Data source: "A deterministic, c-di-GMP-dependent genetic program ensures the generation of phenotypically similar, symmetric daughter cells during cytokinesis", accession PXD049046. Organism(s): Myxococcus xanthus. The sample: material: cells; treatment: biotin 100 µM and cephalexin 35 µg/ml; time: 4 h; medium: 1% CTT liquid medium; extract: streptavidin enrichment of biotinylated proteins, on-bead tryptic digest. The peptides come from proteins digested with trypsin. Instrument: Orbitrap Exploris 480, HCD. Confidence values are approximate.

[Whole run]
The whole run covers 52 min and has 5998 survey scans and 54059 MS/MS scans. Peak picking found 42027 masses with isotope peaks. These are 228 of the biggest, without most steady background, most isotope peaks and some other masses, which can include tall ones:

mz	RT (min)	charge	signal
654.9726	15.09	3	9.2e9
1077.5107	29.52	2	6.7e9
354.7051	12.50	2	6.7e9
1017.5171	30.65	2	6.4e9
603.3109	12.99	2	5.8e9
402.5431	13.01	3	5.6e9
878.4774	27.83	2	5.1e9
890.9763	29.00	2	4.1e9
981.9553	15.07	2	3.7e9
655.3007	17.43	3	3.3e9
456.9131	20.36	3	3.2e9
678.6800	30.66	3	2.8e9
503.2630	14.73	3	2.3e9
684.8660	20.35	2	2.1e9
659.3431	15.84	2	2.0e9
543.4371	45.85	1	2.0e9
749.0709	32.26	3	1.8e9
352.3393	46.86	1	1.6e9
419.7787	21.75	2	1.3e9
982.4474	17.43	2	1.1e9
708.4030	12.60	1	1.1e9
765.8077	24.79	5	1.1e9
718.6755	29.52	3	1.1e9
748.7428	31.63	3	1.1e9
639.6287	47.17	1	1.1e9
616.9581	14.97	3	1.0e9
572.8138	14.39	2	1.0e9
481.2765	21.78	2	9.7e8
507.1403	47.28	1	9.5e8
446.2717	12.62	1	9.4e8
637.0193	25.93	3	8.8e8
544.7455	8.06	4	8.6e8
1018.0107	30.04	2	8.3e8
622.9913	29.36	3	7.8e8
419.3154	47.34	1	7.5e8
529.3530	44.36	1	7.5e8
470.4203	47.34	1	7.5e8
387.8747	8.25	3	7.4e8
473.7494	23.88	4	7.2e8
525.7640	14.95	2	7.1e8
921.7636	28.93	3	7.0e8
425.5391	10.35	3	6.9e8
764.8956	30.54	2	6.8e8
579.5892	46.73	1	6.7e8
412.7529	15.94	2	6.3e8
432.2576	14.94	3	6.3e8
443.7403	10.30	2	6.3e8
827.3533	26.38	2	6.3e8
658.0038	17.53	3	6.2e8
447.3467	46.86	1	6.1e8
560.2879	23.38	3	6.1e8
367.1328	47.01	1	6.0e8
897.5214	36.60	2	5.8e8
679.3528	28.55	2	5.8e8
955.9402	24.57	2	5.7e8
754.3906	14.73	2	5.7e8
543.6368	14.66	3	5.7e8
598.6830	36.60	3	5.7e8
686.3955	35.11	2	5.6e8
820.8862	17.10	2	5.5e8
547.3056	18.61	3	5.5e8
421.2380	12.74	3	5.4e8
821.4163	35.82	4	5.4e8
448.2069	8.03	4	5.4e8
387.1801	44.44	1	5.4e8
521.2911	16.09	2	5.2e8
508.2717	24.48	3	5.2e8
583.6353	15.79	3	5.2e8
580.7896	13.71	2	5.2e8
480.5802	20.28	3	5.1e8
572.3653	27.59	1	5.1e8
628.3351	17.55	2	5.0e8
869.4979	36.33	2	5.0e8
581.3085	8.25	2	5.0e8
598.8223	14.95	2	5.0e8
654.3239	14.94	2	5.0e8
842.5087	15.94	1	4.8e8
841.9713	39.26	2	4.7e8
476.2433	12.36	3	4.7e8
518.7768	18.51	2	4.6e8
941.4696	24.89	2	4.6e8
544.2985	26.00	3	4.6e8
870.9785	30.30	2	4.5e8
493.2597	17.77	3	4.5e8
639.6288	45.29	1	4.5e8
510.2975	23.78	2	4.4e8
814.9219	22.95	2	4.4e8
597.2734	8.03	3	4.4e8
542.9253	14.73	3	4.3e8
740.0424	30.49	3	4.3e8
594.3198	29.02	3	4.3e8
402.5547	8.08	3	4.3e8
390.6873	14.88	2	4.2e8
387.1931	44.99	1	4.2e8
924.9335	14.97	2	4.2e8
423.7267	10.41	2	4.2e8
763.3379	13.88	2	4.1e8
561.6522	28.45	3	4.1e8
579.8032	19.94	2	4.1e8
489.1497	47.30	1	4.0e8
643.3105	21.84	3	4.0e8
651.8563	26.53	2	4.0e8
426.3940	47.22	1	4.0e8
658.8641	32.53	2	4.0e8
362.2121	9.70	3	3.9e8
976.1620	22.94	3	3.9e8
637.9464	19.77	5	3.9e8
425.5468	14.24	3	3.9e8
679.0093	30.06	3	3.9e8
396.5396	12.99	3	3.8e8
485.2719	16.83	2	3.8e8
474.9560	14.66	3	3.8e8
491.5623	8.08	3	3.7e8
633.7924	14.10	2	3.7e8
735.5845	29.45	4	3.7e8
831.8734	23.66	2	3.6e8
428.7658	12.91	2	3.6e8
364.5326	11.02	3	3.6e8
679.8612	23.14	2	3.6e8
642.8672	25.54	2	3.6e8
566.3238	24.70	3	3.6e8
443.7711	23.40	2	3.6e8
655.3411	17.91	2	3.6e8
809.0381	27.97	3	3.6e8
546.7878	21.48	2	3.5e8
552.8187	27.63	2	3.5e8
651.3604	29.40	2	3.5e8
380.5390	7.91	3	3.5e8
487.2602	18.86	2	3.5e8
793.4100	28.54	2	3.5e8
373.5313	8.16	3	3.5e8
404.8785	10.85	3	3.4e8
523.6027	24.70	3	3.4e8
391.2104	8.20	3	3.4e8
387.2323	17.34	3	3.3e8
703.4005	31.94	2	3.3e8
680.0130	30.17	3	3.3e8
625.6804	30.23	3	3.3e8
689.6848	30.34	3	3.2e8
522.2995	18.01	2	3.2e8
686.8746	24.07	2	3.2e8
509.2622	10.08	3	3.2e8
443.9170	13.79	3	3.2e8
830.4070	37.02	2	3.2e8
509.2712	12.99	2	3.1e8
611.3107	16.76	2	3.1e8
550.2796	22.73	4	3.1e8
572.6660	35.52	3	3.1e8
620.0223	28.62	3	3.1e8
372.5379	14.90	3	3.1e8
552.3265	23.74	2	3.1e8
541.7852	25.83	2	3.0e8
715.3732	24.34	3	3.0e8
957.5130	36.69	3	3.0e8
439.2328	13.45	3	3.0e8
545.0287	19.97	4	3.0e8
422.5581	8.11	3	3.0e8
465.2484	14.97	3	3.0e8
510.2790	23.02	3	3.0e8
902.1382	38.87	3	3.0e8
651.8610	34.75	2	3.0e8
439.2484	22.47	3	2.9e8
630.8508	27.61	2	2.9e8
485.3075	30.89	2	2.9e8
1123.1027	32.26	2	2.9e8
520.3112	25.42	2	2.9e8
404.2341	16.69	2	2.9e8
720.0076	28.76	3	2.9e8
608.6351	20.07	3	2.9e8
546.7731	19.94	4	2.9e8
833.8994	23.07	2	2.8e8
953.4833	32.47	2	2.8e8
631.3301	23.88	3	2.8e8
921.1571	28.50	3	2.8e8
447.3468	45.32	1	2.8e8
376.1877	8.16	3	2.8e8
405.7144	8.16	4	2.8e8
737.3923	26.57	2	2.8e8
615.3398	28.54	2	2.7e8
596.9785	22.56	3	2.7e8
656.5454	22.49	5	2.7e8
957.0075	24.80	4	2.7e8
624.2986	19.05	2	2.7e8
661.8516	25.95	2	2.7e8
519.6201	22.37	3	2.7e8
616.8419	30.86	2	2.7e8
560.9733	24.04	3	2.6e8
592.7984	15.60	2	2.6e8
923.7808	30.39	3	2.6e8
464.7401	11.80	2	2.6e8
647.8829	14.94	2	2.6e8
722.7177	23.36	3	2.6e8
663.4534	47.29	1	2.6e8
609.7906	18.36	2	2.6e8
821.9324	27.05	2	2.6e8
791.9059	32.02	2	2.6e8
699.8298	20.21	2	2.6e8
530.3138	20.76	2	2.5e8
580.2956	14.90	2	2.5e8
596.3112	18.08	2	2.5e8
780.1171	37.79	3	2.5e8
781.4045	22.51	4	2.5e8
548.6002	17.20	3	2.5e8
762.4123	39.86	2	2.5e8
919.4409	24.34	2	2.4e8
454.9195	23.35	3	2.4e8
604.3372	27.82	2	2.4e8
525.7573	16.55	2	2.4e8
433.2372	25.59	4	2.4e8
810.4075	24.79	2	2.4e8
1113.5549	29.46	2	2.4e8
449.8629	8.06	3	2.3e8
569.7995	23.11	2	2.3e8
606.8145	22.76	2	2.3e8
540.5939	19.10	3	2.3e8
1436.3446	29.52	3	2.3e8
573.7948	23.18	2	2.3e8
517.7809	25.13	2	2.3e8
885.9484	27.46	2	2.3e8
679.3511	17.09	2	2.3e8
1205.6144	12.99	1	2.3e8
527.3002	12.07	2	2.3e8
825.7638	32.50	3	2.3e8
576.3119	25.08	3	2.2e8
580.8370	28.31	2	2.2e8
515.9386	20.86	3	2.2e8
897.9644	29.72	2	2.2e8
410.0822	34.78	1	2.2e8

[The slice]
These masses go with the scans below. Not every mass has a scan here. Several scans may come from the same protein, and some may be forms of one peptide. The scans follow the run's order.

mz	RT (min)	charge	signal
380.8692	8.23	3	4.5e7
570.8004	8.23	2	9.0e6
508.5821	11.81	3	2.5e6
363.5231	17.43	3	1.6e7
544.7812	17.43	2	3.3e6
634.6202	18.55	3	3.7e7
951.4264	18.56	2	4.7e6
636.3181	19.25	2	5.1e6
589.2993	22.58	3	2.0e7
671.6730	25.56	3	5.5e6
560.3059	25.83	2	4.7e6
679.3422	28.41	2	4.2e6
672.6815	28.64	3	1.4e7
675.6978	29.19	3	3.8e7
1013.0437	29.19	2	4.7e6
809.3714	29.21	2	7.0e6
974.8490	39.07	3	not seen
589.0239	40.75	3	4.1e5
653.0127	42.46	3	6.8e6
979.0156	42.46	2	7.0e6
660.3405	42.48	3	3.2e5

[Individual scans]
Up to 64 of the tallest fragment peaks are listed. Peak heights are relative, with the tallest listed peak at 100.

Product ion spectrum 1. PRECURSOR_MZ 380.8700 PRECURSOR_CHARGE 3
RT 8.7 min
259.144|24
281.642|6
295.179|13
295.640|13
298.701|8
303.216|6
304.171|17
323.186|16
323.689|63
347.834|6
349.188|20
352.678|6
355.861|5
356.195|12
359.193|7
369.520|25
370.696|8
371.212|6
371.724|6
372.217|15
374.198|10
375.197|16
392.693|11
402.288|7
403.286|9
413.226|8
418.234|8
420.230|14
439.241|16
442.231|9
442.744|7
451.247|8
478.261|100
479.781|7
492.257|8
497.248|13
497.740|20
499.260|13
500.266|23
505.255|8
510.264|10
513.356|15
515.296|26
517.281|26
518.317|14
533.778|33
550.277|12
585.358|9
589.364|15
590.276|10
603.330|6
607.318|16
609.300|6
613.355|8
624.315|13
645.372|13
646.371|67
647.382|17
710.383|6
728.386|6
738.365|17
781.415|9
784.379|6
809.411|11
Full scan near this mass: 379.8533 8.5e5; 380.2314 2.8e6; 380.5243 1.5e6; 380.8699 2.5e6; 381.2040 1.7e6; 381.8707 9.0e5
What each peak is:
mz,ion
349.188,y3 +MAK
420.230,y4 +A
517.281,y5 +P
259.144,y5 2+
728.386,y7 +PN
442.744,y8 2+ +R
478.261,y9 2+ +A
413.226,b4
624.315,b6 +PN
497.740,b10 2+
533.778,y10-NH3 2+
352.678,b7-NH3 2+
375.197,prec-NH3 3+
439.241,internal ARPN
Peptide call: GQARPNPAMAK
Match confidence: 0.99
Also possible: n/a

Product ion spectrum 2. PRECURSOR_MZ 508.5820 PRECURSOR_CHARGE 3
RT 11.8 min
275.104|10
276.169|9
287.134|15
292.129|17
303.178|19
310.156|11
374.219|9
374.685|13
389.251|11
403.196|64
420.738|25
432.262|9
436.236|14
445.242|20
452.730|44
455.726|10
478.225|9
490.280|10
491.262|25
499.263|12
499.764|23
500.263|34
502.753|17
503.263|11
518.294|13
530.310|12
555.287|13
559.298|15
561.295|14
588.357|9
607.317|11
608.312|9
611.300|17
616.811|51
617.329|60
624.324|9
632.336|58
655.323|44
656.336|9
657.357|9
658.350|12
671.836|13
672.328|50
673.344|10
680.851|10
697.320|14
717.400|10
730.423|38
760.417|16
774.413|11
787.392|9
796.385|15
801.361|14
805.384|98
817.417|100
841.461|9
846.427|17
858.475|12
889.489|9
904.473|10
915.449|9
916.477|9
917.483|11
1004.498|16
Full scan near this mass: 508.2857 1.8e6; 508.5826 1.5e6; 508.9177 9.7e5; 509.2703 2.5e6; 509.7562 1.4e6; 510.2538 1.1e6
What each peak is:
mz,ion
389.251,y3 +TLR
518.294,y4 +E
632.336,y5 +N
889.489,y7 +EK
445.242,y7 2+
1004.498,y8 +D
502.753,y8 2+
559.298,y9 2+ +I
616.811,y10 2+ +D
680.851,y11 2+ +Q
292.129,b2 +YQ
436.236,y7-H2O 2+
671.836,y11-H2O 2+
672.328,y11-NH3 2+
275.104,b2-NH3
Peptide call: YQDIDEKNETLR
Match confidence: 0.99
Also possible: n/a

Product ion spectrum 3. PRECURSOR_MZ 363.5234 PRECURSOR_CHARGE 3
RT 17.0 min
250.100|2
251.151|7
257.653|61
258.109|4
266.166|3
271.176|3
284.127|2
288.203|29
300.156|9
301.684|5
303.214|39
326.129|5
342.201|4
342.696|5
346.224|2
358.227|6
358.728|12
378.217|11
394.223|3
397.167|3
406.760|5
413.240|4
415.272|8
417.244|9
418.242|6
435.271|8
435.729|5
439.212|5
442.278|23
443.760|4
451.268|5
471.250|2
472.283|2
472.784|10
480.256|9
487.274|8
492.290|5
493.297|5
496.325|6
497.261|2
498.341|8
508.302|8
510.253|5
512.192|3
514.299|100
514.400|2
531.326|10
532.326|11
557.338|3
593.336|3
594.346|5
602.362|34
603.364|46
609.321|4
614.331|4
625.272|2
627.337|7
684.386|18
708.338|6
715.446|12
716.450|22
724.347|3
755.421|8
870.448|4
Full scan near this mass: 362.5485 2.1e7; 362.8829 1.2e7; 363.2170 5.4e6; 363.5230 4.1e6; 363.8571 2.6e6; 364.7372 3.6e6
What each peak is:
mz,ion
496.325,y4
684.386,y6 +GM
342.696,y6 2+
755.421,y7 +A
378.217,y7 2+
870.448,y8 +D
435.729,y8 2+
471.250,y9 2+ +A
Peptide call: FADAGMHLVK
Match confidence: 0.90
Also possible: n/a
Further peaks fit a co-eluting peptide: AADLIALDKR (3+, m/z 362.55): b3 258.109, y2 303.214, y3 418.242, y4 531.326, y5 602.362, y6 715.446

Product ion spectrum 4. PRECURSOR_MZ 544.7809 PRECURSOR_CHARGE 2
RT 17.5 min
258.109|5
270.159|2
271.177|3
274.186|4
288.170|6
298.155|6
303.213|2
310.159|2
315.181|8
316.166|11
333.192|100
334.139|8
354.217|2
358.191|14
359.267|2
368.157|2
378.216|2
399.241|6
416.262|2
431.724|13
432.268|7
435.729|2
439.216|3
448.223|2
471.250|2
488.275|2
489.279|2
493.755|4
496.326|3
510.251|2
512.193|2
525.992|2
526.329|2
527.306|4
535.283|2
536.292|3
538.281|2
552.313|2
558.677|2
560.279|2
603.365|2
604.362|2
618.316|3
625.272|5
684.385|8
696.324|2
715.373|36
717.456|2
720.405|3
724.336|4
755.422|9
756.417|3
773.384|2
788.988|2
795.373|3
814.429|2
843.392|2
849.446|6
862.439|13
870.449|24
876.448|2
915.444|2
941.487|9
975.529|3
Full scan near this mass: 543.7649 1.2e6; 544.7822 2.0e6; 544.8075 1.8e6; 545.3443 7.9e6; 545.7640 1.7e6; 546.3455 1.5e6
The same neutral mass as scan 3, at another charge and at about the same time. Shared peaks include that scan's y4, y6, y7, y7 2+, y8, y8 2+ and y9 2+.
What each peak is:
mz,ion
359.267,y3 +LVK
496.326,y4 +H
684.385,y6 +GM
755.422,y7 +A
378.216,y7 2+
870.449,y8 +D
435.729,y8 2+
941.487,y9 +A
471.250,y9 2+
334.139,b3 +FAD
843.392,b8
Peptide call: FADAGMHLVK
Match confidence: 0.99
Also possible: n/a

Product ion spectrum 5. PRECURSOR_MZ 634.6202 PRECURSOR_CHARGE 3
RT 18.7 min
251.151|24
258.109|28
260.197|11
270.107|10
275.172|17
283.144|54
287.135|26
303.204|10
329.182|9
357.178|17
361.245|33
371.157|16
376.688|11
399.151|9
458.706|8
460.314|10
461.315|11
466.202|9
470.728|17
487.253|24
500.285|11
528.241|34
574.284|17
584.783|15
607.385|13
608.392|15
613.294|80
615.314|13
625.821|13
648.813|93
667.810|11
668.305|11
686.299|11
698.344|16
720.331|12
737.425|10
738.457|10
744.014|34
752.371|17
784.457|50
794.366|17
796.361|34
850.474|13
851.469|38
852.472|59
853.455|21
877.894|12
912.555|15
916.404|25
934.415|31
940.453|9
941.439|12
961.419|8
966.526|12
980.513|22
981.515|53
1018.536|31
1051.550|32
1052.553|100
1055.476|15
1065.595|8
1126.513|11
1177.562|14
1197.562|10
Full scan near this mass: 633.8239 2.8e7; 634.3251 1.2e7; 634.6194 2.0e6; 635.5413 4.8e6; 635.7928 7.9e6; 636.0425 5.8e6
What each peak is:
mz,ion
275.172,y3 +AGK
487.253,y5 +PD
574.284,y6 +S
794.366,y8 +GY
941.439,y9 +F
1126.513,y11 +GQ
1197.562,y12 +A
667.810,y13 2+ +H
796.361,y16 2+ +DAA
877.894,y17 2+ +Y
961.419,b9
283.144,a2
Peptide call: FYDAAHAGQFGYSPDAGK
Match confidence: 0.99
Also possible: n/a
Further peaks fit a co-eluting peptide: TNAENEFVTIK (2+, m/z 633.32): y2 260.197, b3 287.135, y3 361.245, y4 460.314, y5 607.385, y7 850.474

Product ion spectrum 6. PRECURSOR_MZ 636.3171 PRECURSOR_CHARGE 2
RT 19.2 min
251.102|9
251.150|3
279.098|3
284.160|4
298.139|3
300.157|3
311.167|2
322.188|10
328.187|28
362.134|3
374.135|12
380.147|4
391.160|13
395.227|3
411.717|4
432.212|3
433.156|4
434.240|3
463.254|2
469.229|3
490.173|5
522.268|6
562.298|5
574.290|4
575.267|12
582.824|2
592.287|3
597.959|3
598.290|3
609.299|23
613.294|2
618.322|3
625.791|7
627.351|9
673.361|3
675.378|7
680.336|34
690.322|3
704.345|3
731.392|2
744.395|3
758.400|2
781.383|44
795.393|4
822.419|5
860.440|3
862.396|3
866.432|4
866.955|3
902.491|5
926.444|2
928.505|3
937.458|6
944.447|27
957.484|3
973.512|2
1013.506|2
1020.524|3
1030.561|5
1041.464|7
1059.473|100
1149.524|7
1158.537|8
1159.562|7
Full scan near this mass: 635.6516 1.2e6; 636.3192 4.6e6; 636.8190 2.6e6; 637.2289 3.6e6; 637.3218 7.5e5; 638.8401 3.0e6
What each peak is:
mz,ion
322.188,y2 +FR
522.268,y4 +AE
609.299,y5 +S
680.336,y6 +A
781.383,y7 +T
944.447,y8 +Y
1059.473,y9 +D
1158.537,y10 +V
328.187,b3 +LVD
926.444,y8-H2O
1041.464,y9-H2O
574.290,b5-H2O
251.102,internal DY-CO
279.098,internal DY
362.134,internal DYT-H2O
380.147,internal DYT
Peptide call: LVDYTASAEFR
Match confidence: 0.99
Also possible: n/a

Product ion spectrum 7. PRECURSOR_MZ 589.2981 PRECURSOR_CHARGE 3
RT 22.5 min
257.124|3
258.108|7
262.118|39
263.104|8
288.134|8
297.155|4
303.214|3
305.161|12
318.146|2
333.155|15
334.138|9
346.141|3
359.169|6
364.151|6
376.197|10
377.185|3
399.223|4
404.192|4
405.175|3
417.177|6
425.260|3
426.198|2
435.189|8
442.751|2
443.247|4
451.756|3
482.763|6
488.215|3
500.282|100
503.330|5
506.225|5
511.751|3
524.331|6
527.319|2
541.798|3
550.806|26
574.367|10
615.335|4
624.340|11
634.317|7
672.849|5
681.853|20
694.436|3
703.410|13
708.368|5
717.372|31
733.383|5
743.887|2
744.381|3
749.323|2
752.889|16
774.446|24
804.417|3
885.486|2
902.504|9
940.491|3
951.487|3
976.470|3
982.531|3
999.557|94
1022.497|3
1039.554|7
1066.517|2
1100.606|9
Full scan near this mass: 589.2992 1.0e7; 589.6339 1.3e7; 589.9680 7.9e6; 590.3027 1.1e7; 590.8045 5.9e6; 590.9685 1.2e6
What each peak is:
mz,ion
303.214,y2 +KR
503.330,y4 +SL
574.367,y5 +A
703.410,y6 +E
774.446,y7 +A
902.504,y8 +Q
451.756,y8 2+
999.557,y9 +P
500.282,y9 2+
1100.606,y10 +T
550.806,y10 2+
624.340,y11 2+ +F
681.853,y12 2+ +D
717.372,y13 2+ +A
752.889,y14 2+ +A
262.118,b3 +GGF
333.155,b4 +A
404.192,b5 +A
885.486,y8-NH3
442.751,y8-H2O 2+
443.247,y8-NH3 2+
982.531,y9-NH3
541.798,y10-H2O 2+
615.335,y11-H2O 2+
672.849,y12-H2O 2+
708.368,y13-H2O 2+
743.887,y14-H2O 2+
744.381,y14-NH3 2+
749.323,b8-H2O
305.161,a4
376.197,a5
258.108,internal AAD
263.104,internal DF
297.155,internal PQA
334.138,internal ADF
346.141,internal DFT-H2O
364.151,internal DFT
405.175,internal FAAD
426.198,internal PQAE
435.189,internal ADFT
Peptide call: GGFAADFTPQAEASLKR
Match confidence: 0.99
Also possible: n/a

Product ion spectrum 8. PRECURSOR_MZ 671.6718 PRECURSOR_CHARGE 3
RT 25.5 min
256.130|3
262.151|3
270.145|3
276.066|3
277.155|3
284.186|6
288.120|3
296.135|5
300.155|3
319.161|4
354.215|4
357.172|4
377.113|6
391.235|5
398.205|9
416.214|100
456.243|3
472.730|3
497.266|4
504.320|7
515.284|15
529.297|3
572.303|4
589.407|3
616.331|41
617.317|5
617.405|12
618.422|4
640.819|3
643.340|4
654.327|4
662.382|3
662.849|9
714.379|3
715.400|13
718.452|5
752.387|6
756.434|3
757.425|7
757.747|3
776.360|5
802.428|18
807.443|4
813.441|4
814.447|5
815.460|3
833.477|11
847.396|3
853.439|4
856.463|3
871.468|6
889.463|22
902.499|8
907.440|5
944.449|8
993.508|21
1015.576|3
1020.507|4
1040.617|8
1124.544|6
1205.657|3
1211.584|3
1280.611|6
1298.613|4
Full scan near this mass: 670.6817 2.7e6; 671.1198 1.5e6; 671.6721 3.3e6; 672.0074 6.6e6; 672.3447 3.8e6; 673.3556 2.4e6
What each peak is:
mz,ion
319.161,y3 +DGK
416.214,y4 +P
515.284,y5 +V
616.331,y6 +T
715.400,y7 +V
802.428,y8 +S
889.463,y9 +S
1020.507,y10 +M
391.235,b3 +KVY
504.320,b4 +L
617.405,b5 +L
718.452,b6 +T
833.477,b7 +D
993.508,b8 +C[+57.0215]
1124.544,b9 +M
1211.584,b10 +S
1298.613,b11 +S
398.205,y4-H2O
300.155,y6-NH3 2+
815.460,b7-H2O
1280.611,b11-H2O
589.407,a5
276.066,internal DC[+57.0215]
277.155,internal YL
377.113,internal TDC[+57.0215]
Peptide call: KVYLLTDC[+57.0215]MSSVTVPDGK
Match confidence: 0.99
Also possible: n/a

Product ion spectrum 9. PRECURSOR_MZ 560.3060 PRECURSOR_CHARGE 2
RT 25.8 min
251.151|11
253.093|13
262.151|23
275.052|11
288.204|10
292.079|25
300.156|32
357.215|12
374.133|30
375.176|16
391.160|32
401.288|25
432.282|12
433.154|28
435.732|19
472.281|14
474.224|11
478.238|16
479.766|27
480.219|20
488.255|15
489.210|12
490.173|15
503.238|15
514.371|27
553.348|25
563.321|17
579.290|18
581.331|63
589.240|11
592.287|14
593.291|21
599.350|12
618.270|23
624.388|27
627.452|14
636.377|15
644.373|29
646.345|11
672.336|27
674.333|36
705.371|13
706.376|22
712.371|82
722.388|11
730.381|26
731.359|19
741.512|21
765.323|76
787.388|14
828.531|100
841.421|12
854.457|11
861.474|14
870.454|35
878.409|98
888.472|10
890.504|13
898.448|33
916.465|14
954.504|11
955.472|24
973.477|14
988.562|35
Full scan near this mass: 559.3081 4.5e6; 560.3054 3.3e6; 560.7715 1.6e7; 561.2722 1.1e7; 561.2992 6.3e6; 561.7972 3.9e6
What each peak is:
mz,ion
288.204,y2 +LR
401.288,y3 +L
514.371,y4 +I
627.452,y5 +L
828.531,y7 +SN
988.562,y8 +C[+57.0215]
292.079,b2 +MC[+57.0215]
Peptide call: MC[+57.0215]SNLILLR
Match confidence: 0.99
Also possible: n/a
Further peaks fit a co-eluting peptide: ELLKDMWGE (2+, m/z 560.77): y3 391.160, b6 730.381, y6 765.323, y7 878.409, b7 916.465, b8 973.477

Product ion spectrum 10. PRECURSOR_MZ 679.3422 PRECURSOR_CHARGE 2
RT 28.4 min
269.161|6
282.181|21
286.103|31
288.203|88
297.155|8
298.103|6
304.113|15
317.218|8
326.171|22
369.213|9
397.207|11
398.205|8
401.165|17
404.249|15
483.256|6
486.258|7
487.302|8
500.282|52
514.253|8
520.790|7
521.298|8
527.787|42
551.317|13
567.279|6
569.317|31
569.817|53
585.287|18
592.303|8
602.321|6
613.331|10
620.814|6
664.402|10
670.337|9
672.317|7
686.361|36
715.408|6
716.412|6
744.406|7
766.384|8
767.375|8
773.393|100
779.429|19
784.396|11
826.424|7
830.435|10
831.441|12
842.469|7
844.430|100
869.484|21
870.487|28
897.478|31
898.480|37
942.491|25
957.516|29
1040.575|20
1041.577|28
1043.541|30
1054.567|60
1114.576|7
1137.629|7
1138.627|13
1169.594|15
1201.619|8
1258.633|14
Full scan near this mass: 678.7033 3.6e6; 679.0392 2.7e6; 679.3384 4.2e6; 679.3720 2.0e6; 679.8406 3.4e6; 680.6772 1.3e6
What each peak is:
mz,ion
288.203,y2 +LR
500.282,y4 +PD
686.361,y5 +W
773.393,y6 +S
844.430,y7 +A
957.516,y8 +L
1054.567,y9 +P
527.787,y9 2+
1169.594,y10 +D
304.113,b3 +STD
401.165,b4 +P
514.253,b5 +L
585.287,b6 +A
672.317,b7 +S
483.256,y4-NH3
826.424,y7-H2O
286.103,b3-H2O
567.279,b6-H2O
486.258,a5
670.337,prec-H2O 2+
282.181,internal PLA
326.171,internal DPL
369.213,internal PLAS
397.207,internal DPLA
Peptide call: STDPLASWPDLR
Match confidence: 0.99
Also possible: n/a
Further peaks fit a co-eluting peptide: VGSATYDLFSLGK (2+, m/z 679.35): y3 317.218, y4 404.249, y5 551.317, y6 664.402, y7 779.429, y8 942.491, y9 1043.541, y10 1114.576, y12 1258.633

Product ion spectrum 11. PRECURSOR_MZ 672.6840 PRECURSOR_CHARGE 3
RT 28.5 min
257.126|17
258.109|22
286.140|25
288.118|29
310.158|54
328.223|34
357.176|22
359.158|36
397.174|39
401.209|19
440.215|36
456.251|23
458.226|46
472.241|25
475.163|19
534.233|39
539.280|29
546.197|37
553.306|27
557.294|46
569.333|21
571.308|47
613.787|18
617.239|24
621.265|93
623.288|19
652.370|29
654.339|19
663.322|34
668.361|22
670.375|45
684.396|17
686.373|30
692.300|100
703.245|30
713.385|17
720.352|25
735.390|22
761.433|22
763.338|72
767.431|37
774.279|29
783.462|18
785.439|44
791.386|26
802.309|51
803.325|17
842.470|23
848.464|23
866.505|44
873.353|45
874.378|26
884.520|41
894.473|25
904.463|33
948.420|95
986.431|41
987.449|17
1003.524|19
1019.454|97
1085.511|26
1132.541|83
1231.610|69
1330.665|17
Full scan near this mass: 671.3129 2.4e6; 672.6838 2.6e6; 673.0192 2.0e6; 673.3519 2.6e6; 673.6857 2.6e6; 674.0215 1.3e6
What each peak is:
mz,ion
397.174,y3 +C[+47.9847]VK
534.233,y4 +H
621.265,y5 +S
692.300,y6 +A
763.338,y7 +A
948.420,y9 +GQ
1019.454,y10 +A
1132.541,y11 +I
1231.610,y12 +V
1330.665,y13 +V
328.223,b3 +TLL
686.373,b7
785.439,b8 +V
874.378,y8-NH3
668.361,b7-H2O
767.431,b8-H2O
257.126,internal AGQ
258.109,internal ADA
286.140,internal DAV
288.118,internal TAD
357.176,internal ADAV
359.158,internal TADA
475.163,internal SHC[+47.9847]V
Peptide call: TLLTADAVVIAGQAASHC[+47.9847]VK
Match confidence: 0.85
Also possible: n/a

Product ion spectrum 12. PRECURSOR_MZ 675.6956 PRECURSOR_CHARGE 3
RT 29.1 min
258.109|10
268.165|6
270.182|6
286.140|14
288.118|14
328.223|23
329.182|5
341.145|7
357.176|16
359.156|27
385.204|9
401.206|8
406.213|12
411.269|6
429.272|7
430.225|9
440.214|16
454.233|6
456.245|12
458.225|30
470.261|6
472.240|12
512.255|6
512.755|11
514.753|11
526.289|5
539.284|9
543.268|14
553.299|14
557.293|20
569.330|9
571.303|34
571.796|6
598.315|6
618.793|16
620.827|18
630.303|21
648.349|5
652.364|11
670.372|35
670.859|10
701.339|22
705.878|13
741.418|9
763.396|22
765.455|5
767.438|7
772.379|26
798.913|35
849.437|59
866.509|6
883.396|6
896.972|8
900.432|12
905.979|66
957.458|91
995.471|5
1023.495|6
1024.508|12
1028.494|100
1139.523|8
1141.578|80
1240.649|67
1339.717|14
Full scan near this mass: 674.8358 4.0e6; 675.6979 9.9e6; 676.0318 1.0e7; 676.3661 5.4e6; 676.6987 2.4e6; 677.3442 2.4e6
Relative to scan 11, this peptide measures about 9.03 Da heavier. The peaks in common include scan 11's b3. Shifted by that mass: that scan's y3 to 406.213, y4 to 543.268, y5 to 630.303, y6 to 701.339, y7 to 772.379.
What each peak is:
mz,ion
406.213,y3 +C[+57.0215]VK
543.268,y4 +H
630.303,y5 +S
701.339,y6 +A
772.379,y7 +A
900.432,y8 +Q
957.458,y9 +G
1028.494,y10 +A
514.753,y10 2+
1141.578,y11 +I
1240.649,y12 +V
620.827,y12 2+
1339.717,y13 +V
705.878,y14 2+ +A
763.396,y15 2+ +D
798.913,y16 2+ +A
849.437,y17 2+ +T
905.979,y18 2+ +L
328.223,b3 +TLL
429.272,b4 +T
896.972,y18-H2O 2+
767.438,b8-H2O
866.509,b9-H2O
258.109,internal ADA
270.182,internal AVV
286.140,internal DAV
288.118,internal TAD
357.176,internal ADAV
359.156,internal TADA
401.206,internal LTAD
Peptide call: TLLTADAVVIAGQAASHC[+57.0215]VK
Match confidence: 0.99
Also possible: n/a

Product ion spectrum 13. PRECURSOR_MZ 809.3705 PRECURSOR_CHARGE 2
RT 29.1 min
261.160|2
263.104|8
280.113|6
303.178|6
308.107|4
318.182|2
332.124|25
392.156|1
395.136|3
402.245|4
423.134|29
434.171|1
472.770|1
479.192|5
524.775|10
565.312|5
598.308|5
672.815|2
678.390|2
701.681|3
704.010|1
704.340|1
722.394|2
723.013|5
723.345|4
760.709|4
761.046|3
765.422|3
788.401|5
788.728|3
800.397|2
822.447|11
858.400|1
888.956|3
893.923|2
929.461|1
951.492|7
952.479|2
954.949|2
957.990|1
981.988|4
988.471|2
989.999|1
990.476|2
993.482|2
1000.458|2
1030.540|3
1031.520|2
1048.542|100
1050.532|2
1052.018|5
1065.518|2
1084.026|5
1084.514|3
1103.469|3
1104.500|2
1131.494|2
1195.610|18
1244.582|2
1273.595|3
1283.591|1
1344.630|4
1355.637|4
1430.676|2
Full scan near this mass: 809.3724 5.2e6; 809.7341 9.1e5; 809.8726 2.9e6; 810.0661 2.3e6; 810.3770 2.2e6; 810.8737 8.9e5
What each peak is:
mz,ion
303.178,y3 +AGR
402.245,y4 +V
565.312,y5 +Y
678.390,y6 +L
765.422,y7 +S
822.447,y8 +G
951.492,y9 +E
1048.542,y10 +P
524.775,y10 2+
1195.610,y11 +F
598.308,y11 2+
1355.637,y12 +C[+57.0215]
263.104,b2 +DF
423.134,b3 +C[+57.0215]
1030.540,y10-H2O
1031.520,y10-NH3
395.136,a3
280.113,internal FC[+57.0215]-CO
308.107,internal FC[+57.0215]
Peptide call: DFC[+57.0215]FPEGSLYVAGR
Match confidence: 0.99
Also possible: n/a
Further peaks fit a co-eluting peptide: IAEQGAAADGLSVIMEGHTQWSR (3+, m/z 809.73): y8 1000.458, y9 1131.494, y10 1244.582, y12 1430.676

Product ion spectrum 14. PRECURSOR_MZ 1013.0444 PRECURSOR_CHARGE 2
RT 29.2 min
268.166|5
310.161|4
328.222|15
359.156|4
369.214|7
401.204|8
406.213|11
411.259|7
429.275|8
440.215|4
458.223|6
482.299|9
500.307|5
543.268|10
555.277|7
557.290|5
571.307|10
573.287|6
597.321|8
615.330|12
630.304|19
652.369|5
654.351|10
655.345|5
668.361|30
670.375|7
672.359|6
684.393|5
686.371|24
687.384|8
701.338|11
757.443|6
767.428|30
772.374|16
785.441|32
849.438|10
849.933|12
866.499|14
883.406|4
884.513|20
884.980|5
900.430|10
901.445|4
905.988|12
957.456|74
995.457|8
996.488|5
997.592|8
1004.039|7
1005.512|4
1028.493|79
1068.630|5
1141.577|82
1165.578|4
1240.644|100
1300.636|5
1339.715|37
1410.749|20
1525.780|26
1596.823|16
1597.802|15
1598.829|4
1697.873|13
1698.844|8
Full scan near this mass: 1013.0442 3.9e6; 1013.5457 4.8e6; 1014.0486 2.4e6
The same neutral mass as scan 12, at another charge and at about the same time. Recurring here: that scan's y8, y9, y10, y11, y12, y13, y17 2+ and y18 2+.
What each peak is:
mz,ion
406.213,y3 +C[+57.0215]VK
543.268,y4 +H
630.304,y5 +S
701.338,y6 +A
772.374,y7 +A
900.430,y8 +Q
957.456,y9 +G
1028.493,y10 +A
1141.577,y11 +I
1240.644,y12 +V
1339.715,y13 +V
1410.749,y14 +A
1525.780,y15 +D
1596.823,y16 +A
1697.873,y17 +T
849.438,y17 2+
905.988,y18 2+ +L
328.222,b3 +TLL
429.275,b4 +T
500.307,b5 +A
615.330,b6 +D
686.371,b7 +A
785.441,b8 +V
884.513,b9 +V
997.592,b10 +I
1068.630,b11 +A
883.406,y8-NH3
411.259,b4-H2O
482.299,b5-H2O
597.321,b6-H2O
668.361,b7-H2O
767.428,b8-H2O
866.499,b9-H2O
757.443,a8
1004.039,prec-H2O 2+
359.156,internal TADA
401.204,internal LTAD
849.933,y17 2+ isotope
Peptide call: TLLTADAVVIAGQAASHC[+57.0215]VK
Match confidence: 0.99
Also possible: n/a

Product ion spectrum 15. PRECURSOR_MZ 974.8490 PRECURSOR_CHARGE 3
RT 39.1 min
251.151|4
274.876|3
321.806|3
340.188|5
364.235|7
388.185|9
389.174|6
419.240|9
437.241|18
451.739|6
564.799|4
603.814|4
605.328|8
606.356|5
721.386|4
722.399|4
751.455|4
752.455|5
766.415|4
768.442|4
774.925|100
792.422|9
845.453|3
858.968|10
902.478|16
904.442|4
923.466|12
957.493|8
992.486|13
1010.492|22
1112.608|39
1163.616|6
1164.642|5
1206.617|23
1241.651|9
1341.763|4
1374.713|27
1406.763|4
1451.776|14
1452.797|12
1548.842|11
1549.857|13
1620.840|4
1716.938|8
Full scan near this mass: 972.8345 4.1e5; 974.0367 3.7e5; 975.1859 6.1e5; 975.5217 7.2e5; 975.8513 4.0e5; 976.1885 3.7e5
What each peak is:
mz,ion
419.240,y3 +FPR
902.478,y8
451.739,y8 2+
1112.608,y10 +PL
1241.651,y11 +E
1451.776,y13 +PL
1548.842,y14 +P
774.925,y14 2+
1716.938,y16 +PA
858.968,y16 2+
251.151,b2 +IH
364.235,b3 +I
606.356,b5 +LE
721.386,b6 +D
792.422,b7 +A
923.466,b8 +M
1010.492,b9 +S
1206.617,b11 +PV
603.814,b11 2+
1374.713,b13 +PA
766.415,y14-NH3 2+
992.486,b9-H2O
340.188,internal PLE
437.241,internal PPLE
605.328,internal PAPPLE
1549.857,y14 isotope
Peptide call: IHILEDAMSPVPAPPLEPLPASLDFPR
Match confidence: 0.99
Also possible: n/a

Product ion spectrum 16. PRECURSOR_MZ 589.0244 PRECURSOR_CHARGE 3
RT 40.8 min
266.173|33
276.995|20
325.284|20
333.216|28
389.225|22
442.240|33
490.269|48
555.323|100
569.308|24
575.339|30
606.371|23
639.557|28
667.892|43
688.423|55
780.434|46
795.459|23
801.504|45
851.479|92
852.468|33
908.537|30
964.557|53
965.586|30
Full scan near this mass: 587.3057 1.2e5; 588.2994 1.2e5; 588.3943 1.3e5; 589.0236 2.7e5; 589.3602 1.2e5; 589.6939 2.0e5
What each peak is:
mz,ion
333.216,y3 +SVK
575.339,y5 +LE
688.423,y6 +L
801.504,y7 +I
442.240,b4
555.323,b5 +I
780.434,b8 +PAG
851.479,b9 +A
964.557,b10 +L
Peptide call: RADVIPAGALILLESVK
Match confidence: 0.99
Also possible: n/a

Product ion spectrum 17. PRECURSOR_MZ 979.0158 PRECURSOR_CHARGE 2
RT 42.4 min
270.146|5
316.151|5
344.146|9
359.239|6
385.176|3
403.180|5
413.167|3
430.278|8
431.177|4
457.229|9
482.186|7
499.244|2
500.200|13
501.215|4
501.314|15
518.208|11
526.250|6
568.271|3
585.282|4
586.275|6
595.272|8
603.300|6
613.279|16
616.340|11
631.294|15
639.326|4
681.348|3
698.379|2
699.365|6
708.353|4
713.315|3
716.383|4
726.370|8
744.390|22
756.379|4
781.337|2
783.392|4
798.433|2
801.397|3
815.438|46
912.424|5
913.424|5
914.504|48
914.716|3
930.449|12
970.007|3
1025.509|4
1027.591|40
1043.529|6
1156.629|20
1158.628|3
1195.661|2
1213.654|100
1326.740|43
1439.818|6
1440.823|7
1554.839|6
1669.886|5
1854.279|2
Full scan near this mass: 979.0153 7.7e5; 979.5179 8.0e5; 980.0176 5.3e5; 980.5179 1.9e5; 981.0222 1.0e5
What each peak is:
mz,ion
359.239,y3 +LAR
430.278,y4 +A
501.314,y5 +A
616.340,y6 +D
815.438,y8 +AQ
914.504,y9 +V
1027.591,y10 +I
1156.629,y11 +E
1326.740,y13 +LG
1439.818,y14 +L
1554.839,y15 +D
1669.886,y16 +D
403.180,b4
518.208,b5 +D
631.294,b6 +L
744.390,b7 +L
801.397,b8 +G
930.449,b9 +E
1043.529,b10 +I
1213.654,b12 +VA
1195.661,y12-H2O
270.146,b3-H2O
385.176,b4-H2O
500.200,b5-H2O
613.279,b6-H2O
726.370,b7-H2O
783.392,b8-H2O
912.424,b9-H2O
1025.509,b10-H2O
603.300,a6
716.383,a7
970.007,prec-H2O 2+
316.151,internal SID
344.146,internal IDD
431.177,internal SIDD
457.229,internal IDDL
913.424,b9-H2O isotope
1440.823,y14 isotope
Peptide call: SSIDDLLGEIVAQDAALAR
Match confidence: 0.99
Also possible: n/a

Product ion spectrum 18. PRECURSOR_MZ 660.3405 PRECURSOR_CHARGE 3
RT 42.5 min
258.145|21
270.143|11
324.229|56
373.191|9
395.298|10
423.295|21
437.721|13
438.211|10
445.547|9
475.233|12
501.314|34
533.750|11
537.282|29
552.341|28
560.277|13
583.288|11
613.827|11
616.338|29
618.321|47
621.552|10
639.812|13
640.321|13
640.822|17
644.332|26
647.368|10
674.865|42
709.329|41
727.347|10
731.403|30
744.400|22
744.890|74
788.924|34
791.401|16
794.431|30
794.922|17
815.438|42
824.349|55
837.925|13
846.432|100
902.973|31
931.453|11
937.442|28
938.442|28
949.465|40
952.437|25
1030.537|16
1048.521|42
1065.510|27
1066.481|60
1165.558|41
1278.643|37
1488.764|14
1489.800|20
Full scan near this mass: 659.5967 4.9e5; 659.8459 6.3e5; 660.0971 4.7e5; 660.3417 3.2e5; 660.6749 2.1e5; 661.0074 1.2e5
Relative to scan 17, the neutral mass is about 21.98 Da heavier. The peaks in common include that scan's y5, y6 and y8. Shifted by that mass: that scan's b10 to 1065.510.
What each peak is:
mz,ion
501.314,y5
616.338,y6 +D
744.400,y7 +Q
815.438,y8 +A
618.321,y12 2+
674.865,y13 2+ +L
731.403,y14 2+ +L
788.924,y15 2+ +D
846.432,y16 2+ +D
902.973,y17 2+ +I
1065.510,b10
837.925,y16-NH3 2+
270.143,b3-H2O
Peptide call: SSIDDLLGEIVAQDAALAR and a sodium ion in place of a proton (+21.982 Da), position not fixed by the fragments
Match confidence: 0.90
Also possible: n/a

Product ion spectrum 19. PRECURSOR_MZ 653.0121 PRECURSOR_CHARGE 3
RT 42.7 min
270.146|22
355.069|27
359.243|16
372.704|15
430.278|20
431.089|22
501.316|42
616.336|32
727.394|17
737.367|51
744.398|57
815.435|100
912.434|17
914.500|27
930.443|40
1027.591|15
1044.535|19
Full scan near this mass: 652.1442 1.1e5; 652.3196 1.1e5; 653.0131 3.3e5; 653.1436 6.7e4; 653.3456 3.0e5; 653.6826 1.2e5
The same neutral mass as scan 17, at another charge and at about the same time. Shared peaks include scan 17's b9, y3, y4, y5, y6, y8, y9 and y10.
What each peak is:
mz,ion
359.243,y3 +LAR
430.278,y4 +A
501.316,y5 +A
616.336,y6 +D
744.398,y7 +Q
372.704,y7 2+
815.435,y8 +A
914.500,y9 +V
1027.591,y10 +I
930.443,b9
270.146,b3-H2O
912.434,b9-H2O
Peptide call: SSIDDLLGEIVAQDAALAR
Match confidence: 0.90
Also possible: n/a

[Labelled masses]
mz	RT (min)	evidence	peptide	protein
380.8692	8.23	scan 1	GQARPNPAMAK	Nicotinamidase (A0A7Y4IJX1)
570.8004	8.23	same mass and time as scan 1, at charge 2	GQARPNPAMAK	Nicotinamidase (A0A7Y4IJX1)
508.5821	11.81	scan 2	YQDIDEKNETLR	Cell filamentation protein Fic (A0A4Y6D5P7)
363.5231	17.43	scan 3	FADAGMHLVK	Nicotinamidase (A0A7Y4IJX1)
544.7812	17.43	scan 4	FADAGMHLVK	Nicotinamidase (A0A7Y4IJX1)
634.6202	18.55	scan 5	FYDAAHAGQFGYSPDAGK	Nicotinamidase (A0A7Y4IJX1)
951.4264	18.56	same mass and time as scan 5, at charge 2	FYDAAHAGQFGYSPDAGK	Nicotinamidase (A0A7Y4IJX1)
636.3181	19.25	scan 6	LVDYTASAEFR	Cell filamentation protein Fic (A0A4Y6D5P7)
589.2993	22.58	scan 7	GGFAADFTPQAEASLKR	Nicotinamidase (A0A7Y4IJX1)
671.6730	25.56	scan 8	KVYLLTDC[+57.0215]MSSVTVPDGK	Nicotinamidase (A0A7Y4IJX1)
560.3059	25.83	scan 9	MC[+57.0215]SNLILLR	Cell filamentation protein Fic (A0A4Y6D5P7)
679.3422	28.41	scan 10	STDPLASWPDLR	Nicotinamidase (A0A7Y4IJX1)
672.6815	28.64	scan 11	TLLTADAVVIAGQAASHC[+47.9847]VK	Nicotinamidase (A0A7Y4IJX1)
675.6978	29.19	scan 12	TLLTADAVVIAGQAASHC[+57.0215]VK	Nicotinamidase (A0A7Y4IJX1)
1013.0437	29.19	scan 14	TLLTADAVVIAGQAASHC[+57.0215]VK	Nicotinamidase (A0A7Y4IJX1)
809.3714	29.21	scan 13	DFC[+57.0215]FPEGSLYVAGR	Nicotinamidase (A0A7Y4IJX1)
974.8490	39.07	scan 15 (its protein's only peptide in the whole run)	IHILEDAMSPVPAPPLEPLPASLDFPR	Nicotinamidase (A0AAE6KUJ4) (rests on one peptide)
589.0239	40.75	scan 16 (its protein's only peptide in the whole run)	RADVIPAGALILLESVK	Phosphatase (A0AAE6G441) (rests on one peptide)
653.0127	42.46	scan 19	SSIDDLLGEIVAQDAALAR	Nicotinamidase (A0A7Y4IJX1)
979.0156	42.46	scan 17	SSIDDLLGEIVAQDAALAR	Nicotinamidase (A0A7Y4IJX1)
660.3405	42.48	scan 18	SSIDDLLGEIVAQDAALAR and a sodium ion in place of a proton (+21.982 Da), position not fixed by the fragments	Nicotinamidase (A0A7Y4IJX1)

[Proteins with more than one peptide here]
- Scans 1, 3, 4, 5, 7, 8, 10, 11, 12, 13, 14, 17, 18 and 19: 9 peptides of Nicotinamidase (HNV28_20330, A0A7Y4IJX1). These scans cover residues 13-30, 64-77, 143-153 and 257-352 of its 354 residues.
- Scans 2, 6 and 9: 3 peptides of Cell filamentation protein Fic (BHS09_14400, A0A4Y6D5P7). These scans cover residues 5-16, 173-183 and 214-222 of its 280 residues.